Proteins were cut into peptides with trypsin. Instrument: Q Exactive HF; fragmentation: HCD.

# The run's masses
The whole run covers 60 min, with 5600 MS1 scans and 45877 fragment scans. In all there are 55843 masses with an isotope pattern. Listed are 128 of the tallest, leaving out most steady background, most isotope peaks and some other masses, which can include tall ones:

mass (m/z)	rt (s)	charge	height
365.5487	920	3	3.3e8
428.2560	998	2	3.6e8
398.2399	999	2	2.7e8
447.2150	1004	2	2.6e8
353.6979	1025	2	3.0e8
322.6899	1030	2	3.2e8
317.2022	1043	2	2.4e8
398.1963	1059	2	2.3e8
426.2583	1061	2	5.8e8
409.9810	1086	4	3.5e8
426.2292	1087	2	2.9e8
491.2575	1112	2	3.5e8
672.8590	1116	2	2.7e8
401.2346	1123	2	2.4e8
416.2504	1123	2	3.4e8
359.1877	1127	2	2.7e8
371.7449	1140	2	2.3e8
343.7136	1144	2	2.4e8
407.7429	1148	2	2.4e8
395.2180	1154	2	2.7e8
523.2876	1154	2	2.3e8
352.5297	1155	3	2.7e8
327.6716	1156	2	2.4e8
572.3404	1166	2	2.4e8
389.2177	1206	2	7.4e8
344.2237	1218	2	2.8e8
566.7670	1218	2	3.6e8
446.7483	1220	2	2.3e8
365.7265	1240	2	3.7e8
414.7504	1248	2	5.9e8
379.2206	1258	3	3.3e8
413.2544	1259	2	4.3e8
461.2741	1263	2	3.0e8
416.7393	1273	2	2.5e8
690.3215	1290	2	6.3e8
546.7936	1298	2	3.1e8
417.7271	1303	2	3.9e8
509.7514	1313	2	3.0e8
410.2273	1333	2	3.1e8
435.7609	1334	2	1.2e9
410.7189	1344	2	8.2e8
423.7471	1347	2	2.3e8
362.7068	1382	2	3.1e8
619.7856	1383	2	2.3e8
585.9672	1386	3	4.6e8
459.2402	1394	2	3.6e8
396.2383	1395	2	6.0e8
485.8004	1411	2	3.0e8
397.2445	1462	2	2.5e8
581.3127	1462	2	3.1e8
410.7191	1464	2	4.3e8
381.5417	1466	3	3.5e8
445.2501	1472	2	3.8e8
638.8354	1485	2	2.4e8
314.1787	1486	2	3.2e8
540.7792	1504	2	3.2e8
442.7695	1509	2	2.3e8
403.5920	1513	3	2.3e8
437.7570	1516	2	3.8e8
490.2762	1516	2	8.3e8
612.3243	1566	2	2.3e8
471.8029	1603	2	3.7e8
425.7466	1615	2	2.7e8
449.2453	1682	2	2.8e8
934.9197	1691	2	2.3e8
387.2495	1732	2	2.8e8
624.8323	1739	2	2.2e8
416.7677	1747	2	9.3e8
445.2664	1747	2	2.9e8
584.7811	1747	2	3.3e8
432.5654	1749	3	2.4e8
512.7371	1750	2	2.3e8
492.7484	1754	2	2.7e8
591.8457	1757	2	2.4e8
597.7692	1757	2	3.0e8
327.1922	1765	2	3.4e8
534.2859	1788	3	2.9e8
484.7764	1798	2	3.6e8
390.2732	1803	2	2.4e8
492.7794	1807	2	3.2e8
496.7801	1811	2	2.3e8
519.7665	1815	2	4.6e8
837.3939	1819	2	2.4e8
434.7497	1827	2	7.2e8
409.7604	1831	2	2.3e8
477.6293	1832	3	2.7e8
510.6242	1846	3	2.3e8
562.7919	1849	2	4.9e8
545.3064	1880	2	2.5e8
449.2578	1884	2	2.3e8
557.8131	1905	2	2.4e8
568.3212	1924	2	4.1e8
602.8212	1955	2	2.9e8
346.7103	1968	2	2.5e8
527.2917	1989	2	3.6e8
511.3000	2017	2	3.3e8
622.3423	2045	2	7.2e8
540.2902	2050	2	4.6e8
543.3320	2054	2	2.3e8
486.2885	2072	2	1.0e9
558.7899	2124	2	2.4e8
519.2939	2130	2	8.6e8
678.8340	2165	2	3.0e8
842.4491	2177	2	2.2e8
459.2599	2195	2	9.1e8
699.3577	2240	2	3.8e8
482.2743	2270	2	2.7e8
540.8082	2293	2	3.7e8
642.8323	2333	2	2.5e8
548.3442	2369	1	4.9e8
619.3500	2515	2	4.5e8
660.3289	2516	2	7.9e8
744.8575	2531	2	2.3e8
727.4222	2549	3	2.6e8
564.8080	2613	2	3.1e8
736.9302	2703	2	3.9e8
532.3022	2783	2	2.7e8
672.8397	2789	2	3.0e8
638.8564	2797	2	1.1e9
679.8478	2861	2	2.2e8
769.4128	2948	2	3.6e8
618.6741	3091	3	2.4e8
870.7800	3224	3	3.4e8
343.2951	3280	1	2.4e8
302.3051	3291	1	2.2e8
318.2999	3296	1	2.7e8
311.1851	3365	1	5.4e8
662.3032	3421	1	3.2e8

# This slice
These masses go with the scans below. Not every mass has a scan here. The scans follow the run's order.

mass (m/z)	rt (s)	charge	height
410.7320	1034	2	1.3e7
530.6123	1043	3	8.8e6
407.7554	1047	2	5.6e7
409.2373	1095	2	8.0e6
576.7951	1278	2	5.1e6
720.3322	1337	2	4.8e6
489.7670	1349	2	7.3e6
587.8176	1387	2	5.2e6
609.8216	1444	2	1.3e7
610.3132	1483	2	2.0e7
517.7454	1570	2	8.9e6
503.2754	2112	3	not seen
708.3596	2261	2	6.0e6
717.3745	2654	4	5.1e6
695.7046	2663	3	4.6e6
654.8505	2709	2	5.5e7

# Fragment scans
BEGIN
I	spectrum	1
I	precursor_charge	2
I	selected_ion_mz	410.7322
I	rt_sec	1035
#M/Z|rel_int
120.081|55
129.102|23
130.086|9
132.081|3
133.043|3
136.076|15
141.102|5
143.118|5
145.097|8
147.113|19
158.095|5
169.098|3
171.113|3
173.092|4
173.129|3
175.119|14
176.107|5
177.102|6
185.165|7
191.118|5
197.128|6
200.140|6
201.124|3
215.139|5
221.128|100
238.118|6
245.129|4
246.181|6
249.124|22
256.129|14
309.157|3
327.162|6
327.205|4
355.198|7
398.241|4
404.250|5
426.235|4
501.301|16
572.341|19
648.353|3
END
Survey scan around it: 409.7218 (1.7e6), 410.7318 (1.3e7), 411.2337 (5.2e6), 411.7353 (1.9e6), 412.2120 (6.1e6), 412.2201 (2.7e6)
Putative IDs:
- TFAPSAVK | very strong, 99%
Matched peaks: imm F at 120.08, y1-H2O at 129.10, y1-NH3 at 130.09, internal AP-CO at 141.10, internal AV-CO at 143.12, y1 at 147.11, internal AP at 169.10, internal AV at 171.11, a2 at 221.13, internal APS-H2O at 238.12, y2 at 246.18, b2 at 249.12, internal APS at 256.13, internal PSAV at 355.20, y4 at 404.25, y5 at 501.30, y6 at 572.34

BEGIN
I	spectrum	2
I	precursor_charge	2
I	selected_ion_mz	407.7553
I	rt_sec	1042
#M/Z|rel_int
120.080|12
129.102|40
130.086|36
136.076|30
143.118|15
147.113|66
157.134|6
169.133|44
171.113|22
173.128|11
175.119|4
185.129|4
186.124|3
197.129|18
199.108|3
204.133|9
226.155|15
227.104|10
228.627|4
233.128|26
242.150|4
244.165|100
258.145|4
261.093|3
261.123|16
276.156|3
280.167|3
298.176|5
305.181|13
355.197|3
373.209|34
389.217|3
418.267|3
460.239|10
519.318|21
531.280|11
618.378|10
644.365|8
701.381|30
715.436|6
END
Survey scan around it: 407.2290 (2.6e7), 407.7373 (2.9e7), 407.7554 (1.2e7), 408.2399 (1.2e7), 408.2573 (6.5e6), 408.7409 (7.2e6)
Putative IDs:
- VPVTITGK | very strong, 99%
Matched peaks: y1-H2O at 129.10, y1-NH3 at 130.09, y1 at 147.11, a2 at 169.13, y2-H2O at 186.12, b2 at 197.13, y2 at 204.13, internal PVT-H2O at 280.17, internal PVT at 298.18, y3 at 305.18, internal TITG at 373.21, y4 at 418.27, y5 at 519.32, y6 at 618.38, y7 at 715.44

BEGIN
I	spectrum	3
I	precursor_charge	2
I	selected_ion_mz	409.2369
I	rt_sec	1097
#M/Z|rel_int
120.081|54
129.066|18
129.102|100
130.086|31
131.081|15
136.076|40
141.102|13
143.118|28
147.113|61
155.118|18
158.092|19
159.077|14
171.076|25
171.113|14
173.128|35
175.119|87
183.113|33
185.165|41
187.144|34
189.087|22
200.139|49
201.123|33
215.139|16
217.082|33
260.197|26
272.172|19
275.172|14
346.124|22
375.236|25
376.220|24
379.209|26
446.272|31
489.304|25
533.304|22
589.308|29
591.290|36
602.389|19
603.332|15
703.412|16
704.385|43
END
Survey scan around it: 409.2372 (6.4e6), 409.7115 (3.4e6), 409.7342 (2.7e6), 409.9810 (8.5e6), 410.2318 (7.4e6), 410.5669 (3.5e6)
Putative IDs:
- ITDEVIK | weak, 50%
- something unlisted | weak, 50%
Matched peaks: y1-H2O at 129.10, y1-NH3 at 130.09, y1 at 147.11, a2 at 187.14, b2 at 215.14, y2 at 260.20, y5 at 603.33, y6 at 704.39

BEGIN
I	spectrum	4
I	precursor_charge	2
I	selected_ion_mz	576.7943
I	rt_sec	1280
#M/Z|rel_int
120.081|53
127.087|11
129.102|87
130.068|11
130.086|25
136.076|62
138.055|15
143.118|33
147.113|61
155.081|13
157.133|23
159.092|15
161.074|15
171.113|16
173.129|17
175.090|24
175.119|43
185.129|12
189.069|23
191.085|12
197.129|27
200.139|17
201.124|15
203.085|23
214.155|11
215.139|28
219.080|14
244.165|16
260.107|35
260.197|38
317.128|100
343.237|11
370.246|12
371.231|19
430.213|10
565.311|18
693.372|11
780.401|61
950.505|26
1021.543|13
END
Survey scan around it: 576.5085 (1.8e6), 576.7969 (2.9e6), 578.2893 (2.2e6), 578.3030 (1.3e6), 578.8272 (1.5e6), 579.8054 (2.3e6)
Putative IDs:
- MAGISQGVYAR | very strong, 99%
Matched peaks: imm Y at 136.08, a2 at 175.09, y1 at 175.12, b2 at 203.09, b3 at 260.11, y5 at 565.31, y6 at 693.37, y7 at 780.40, y9 at 950.51, y10 at 1021.54

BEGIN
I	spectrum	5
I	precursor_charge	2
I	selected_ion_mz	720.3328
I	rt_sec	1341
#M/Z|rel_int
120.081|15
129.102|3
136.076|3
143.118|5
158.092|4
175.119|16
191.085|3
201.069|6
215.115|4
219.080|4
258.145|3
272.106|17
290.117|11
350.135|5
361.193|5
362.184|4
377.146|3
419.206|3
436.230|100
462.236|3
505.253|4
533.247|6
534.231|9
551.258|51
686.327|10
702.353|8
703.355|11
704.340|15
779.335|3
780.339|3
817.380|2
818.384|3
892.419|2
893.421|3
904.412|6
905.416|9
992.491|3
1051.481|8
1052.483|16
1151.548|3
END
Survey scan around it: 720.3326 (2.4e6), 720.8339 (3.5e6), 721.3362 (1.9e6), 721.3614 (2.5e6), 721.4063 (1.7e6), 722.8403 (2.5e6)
Putative IDs:
- MSAVFSDGQEVNR | very strong, 99%
Matched peaks: imm F at 120.08, y1-NH3 at 158.09, y1 at 175.12, a2 at 191.09, b2-H2O at 201.07, b2 at 219.08, internal SAV at 258.15, b3-H2O at 272.11, b3 at 290.12, internal FSD at 350.14, y6 at 702.35, y7 at 817.38, y7 M+1 at 818.38, y8 at 904.41, y9 at 1051.48

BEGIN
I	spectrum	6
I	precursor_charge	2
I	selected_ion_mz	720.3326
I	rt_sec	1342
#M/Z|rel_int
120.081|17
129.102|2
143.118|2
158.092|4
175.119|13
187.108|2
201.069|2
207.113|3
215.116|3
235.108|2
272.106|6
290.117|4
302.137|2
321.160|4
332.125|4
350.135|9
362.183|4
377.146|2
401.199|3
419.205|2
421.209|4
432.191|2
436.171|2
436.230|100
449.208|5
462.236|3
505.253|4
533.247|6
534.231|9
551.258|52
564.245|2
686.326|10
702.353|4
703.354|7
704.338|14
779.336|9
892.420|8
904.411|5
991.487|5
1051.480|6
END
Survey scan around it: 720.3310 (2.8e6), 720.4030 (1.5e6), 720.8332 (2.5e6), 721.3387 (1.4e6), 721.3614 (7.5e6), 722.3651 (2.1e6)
Same precursor as scan 5 and at about the same time. Shared peaks include scan 5's b3, y1, y6, y8 and y9.
Putative IDs:
- MSAVFSDGQEVNR | strong, 90%
Matched peaks: imm F at 120.08, y1-NH3 at 158.09, y1 at 175.12, b2-H2O at 201.07, b3-H2O at 272.11, b3 at 290.12, y6 at 702.35, y8 at 904.41, y9 at 1051.48

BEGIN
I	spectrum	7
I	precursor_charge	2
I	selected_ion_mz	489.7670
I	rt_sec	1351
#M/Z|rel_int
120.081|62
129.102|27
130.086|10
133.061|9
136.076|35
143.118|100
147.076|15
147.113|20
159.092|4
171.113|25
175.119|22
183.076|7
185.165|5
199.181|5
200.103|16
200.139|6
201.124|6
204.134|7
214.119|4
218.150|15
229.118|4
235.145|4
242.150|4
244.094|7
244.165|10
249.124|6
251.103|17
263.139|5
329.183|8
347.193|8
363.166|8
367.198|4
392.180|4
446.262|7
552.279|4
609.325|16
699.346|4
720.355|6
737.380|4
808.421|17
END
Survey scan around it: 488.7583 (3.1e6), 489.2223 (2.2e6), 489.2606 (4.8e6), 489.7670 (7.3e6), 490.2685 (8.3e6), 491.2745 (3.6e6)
Putative IDs:
- GIAQYVEAK | very strong, 99%
Matched peaks: y1-H2O at 129.10, y1-NH3 at 130.09, imm Y at 136.08, a2 at 143.12, y1 at 147.11, b2 at 171.11, internal AQ at 200.10, y2-H2O at 200.14, y2-NH3 at 201.12, y2 at 218.15, internal VE at 229.12, internal YV-CO at 235.15, b3 at 242.15, internal YV at 263.14, y3-H2O at 329.18, y3 at 347.19, internal AQY at 363.17, internal YVE at 392.18, y4 at 446.26, y5 at 609.33, y6-NH3 at 720.36, y6 at 737.38, y7 at 808.42

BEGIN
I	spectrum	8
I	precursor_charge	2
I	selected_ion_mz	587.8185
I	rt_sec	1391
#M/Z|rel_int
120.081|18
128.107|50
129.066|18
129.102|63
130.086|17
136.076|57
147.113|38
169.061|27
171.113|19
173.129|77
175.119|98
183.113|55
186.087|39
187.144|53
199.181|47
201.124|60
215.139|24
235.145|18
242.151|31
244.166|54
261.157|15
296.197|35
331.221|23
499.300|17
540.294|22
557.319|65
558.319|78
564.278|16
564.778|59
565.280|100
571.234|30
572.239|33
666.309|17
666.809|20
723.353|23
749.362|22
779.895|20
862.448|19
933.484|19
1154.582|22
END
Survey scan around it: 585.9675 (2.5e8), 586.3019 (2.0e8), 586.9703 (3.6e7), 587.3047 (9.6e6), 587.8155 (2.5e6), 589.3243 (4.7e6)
Putative IDs:
- AGLALNC[+57.0215]TINK | strong, 90%
Matched peaks: b2 at 129.07, y1-H2O at 129.10, y1-NH3 at 130.09, y1 at 147.11, b3 at 242.15, y2 at 261.16, y6 at 749.36, y7 at 862.45, y8 at 933.48

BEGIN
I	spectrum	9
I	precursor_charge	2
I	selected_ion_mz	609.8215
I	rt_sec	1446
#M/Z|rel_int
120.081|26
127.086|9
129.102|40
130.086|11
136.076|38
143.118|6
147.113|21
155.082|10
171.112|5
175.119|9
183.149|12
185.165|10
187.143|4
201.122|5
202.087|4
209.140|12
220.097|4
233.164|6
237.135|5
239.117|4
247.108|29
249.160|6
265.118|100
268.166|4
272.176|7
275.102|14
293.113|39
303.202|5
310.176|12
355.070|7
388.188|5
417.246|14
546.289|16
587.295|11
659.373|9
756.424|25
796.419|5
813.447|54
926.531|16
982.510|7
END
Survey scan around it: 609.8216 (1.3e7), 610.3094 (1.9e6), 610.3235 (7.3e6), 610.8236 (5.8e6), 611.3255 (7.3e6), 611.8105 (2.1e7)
Putative IDs:
- EYIGPIENGVK | very strong, 99%
Matched peaks: internal GP-CO at 127.09, y1-H2O at 129.10, y1-NH3 at 130.09, imm Y at 136.08, internal IG-CO at 143.12, y1 at 147.11, internal GP at 155.08, internal IG at 171.11, a2 at 265.12, internal IGP at 268.17, b2-H2O at 275.10, b2 at 293.11, y3 at 303.20, b3-H2O at 388.19, y4 at 417.25, y5 at 546.29, y6 at 659.37, y7 at 756.42, y8-NH3 at 796.42, y8 at 813.45, y9 at 926.53

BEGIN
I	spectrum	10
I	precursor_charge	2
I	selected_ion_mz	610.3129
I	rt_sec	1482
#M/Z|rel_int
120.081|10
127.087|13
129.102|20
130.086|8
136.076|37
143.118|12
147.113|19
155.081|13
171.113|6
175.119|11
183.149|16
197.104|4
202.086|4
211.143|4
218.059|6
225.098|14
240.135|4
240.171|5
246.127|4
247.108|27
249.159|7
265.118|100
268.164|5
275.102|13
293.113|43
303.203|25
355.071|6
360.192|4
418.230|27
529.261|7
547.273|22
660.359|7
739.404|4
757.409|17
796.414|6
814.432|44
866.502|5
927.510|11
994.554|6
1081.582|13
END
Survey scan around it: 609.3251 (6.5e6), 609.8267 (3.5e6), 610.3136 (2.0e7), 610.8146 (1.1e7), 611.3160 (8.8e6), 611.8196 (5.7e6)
Relative to scan 9, this peptide measures about 0.98 Da heavier. The peaks in common include scan 9's b2, y1 and y3. Moved by the same mass: scan 9's y4 to 418.23, y5 to 547.27, y6 to 660.36, y7 to 757.41, y8 to 814.43.
Putative IDs:
- EYIGPIEN[+0.9840]GVK | very strong, 99%
Matched peaks: internal GP-CO at 127.09, y1-H2O at 129.10, y1-NH3 at 130.09, imm Y at 136.08, internal IG-CO at 143.12, y1 at 147.11, internal GP at 155.08, internal IG at 171.11, internal PI-CO at 183.15, internal PI at 211.14, a2 at 265.12, internal IGP at 268.16, b2-H2O at 275.10, b2 at 293.11, y3 at 303.20, y4 at 418.23, y5-H2O at 529.26, y5 at 547.27, y6 at 660.36, y7-H2O at 739.40, y7 at 757.41, y8-H2O at 796.41, y8 at 814.43, y9 at 927.51

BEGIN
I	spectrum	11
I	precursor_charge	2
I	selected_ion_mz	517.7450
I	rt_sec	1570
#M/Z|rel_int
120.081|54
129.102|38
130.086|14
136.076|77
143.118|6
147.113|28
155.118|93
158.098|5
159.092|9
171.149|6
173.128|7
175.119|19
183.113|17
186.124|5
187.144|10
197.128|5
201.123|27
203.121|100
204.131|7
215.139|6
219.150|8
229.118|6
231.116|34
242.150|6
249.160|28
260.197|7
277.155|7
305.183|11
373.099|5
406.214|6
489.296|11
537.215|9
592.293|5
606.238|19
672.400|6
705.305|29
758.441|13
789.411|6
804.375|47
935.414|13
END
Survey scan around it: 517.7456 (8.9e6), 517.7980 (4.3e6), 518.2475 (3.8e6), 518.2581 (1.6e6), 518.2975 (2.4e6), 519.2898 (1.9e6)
Putative IDs: not identified

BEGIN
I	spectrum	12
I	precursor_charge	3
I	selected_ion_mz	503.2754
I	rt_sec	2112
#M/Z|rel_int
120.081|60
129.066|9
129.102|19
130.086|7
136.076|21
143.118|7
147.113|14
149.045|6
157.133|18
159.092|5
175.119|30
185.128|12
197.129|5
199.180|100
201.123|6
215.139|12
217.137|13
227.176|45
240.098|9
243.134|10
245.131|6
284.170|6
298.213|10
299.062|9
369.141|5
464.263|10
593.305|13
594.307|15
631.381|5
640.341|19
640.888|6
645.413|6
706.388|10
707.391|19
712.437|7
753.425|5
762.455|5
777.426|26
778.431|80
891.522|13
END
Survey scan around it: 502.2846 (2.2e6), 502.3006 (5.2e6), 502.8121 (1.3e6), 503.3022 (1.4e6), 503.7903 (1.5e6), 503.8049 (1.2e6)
Putative IDs:
- EQEILAAIGADLHK | strong, 90%
Matched peaks: y1-H2O at 129.10, y1-NH3 at 130.09, y1 at 147.11, b2-H2O at 240.10, y2 at 284.17, b3-H2O at 369.14, y6 at 640.34, y7 at 753.43

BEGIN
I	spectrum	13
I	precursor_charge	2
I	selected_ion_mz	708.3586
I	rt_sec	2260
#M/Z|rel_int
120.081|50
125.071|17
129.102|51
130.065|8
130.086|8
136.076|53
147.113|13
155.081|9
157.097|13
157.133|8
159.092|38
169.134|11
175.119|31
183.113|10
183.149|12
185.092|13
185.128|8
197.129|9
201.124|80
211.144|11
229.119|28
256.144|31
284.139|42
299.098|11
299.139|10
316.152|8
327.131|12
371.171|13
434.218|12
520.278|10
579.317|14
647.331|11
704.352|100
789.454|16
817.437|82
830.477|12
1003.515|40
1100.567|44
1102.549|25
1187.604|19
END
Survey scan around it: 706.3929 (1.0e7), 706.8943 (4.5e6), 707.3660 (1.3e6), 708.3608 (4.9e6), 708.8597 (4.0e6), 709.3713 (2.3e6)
Putative IDs:
- DISPWLGNVMQR | very strong, 99%
Matched peaks: internal SP-CO at 157.10, imm W at 159.09, y1 at 175.12, internal SP at 185.09, a2 at 201.12, b2 at 229.12, internal PW-CO at 256.14, internal PW at 284.14, b3 at 316.15, internal SPW at 371.17, y3 at 434.22, y5 at 647.33, y6 at 704.35, y7 at 817.44, y8 at 1003.52, y9 at 1100.57, y10 at 1187.60

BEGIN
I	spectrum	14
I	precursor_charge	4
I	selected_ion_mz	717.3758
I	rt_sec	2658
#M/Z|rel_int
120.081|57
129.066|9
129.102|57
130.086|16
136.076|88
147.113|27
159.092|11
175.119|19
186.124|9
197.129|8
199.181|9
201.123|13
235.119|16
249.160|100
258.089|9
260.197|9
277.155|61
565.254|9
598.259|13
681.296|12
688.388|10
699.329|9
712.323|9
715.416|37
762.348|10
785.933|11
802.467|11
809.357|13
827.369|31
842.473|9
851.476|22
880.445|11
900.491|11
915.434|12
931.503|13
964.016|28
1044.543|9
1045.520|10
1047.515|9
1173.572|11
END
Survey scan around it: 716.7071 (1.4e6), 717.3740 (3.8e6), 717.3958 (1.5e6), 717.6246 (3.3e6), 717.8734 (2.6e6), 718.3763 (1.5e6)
Putative IDs:
- NLREELC[+57.0215]HLQDDLGKLETDNVLLK with an M+1 precursor | strong, 90%
Matched peaks: y1-H2O at 129.10, y1-NH3 at 130.09, y1 at 147.11, y2 at 260.20, b12++ at 762.35, y7 at 802.47, b7 at 915.43, y8 at 931.50

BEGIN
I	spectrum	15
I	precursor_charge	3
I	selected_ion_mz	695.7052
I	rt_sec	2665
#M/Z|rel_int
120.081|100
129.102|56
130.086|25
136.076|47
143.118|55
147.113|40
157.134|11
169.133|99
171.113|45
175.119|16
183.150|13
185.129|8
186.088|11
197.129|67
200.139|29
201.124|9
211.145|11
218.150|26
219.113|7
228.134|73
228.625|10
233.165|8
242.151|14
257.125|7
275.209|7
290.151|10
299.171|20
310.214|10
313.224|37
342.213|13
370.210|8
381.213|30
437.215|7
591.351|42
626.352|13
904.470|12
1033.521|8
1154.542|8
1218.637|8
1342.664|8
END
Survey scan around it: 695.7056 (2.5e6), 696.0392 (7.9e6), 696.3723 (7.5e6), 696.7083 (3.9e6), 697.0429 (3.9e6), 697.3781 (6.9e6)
Putative IDs:
- IGGIAAFIDAEHALDPIYAK | strong, 90%
Matched peaks: imm F at 120.08, y1-H2O at 129.10, y1-NH3 at 130.09, imm Y at 136.08, a2 at 143.12, y1 at 147.11, internal IA-CO at 157.13, b2 at 171.11, internal PI-CO at 183.15, internal IA at 185.13, a3 at 200.14, y2-NH3 at 201.12, internal PI at 211.15, y2 at 218.15, internal AF at 219.11, b3 at 228.13, internal GIA at 242.15, internal AAF at 290.15, internal GGIA at 299.17, y3 at 381.21, internal HALD at 437.22, y5 at 591.35, y12 at 1342.66

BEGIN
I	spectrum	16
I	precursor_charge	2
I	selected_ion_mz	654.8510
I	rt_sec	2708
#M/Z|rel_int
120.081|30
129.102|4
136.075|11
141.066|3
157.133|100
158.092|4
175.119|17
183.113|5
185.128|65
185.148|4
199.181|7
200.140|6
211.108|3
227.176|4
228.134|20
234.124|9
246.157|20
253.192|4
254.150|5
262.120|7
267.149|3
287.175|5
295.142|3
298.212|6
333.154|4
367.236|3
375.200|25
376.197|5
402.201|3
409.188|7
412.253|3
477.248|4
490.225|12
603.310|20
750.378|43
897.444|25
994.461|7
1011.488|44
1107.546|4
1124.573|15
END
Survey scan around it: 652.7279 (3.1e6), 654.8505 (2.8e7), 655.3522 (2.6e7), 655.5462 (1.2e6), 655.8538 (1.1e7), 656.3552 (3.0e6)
Putative IDs:
- ALINFFLDEAR | very strong, 99%
Matched peaks: imm F at 120.08, a2 at 157.13, y1-NH3 at 158.09, y1 at 175.12, b2 at 185.13, internal LI-CO at 199.18, internal IN-CO at 200.14, internal LI at 227.18, internal IN at 228.13, internal NF-CO at 234.12, y2 at 246.16, internal NF at 262.12, internal FF-CO at 267.15, internal FF at 295.14, b3 at 298.21, y3 at 375.20, internal NFF at 409.19, b4 at 412.25, y4 at 490.23, y5 at 603.31, y6 at 750.38, y7 at 897.44, y8-NH3 at 994.46, y8 at 1011.49, y9-NH3 at 1107.55, y9 at 1124.57

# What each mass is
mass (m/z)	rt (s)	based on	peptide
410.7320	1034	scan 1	TFAPSAVK
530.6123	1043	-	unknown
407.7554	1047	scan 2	VPVTITGK
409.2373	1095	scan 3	ITDEVIK (only a guess)
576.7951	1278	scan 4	MAGISQGVYAR
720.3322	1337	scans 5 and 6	MSAVFSDGQEVNR
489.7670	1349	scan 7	GIAQYVEAK
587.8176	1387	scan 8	AGLALNC[+57.0215]TINK
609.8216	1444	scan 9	EYIGPIENGVK
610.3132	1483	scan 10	EYIGPIEN[+0.9840]GVK
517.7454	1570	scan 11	unknown
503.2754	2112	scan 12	EQEILAAIGADLHK
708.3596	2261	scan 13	DISPWLGNVMQR
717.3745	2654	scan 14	NLREELC[+57.0215]HLQDDLGKLETDNVLLK with an M+1 precursor
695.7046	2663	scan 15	IGGIAAFIDAEHALDPIYAK
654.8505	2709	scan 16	ALINFFLDEAR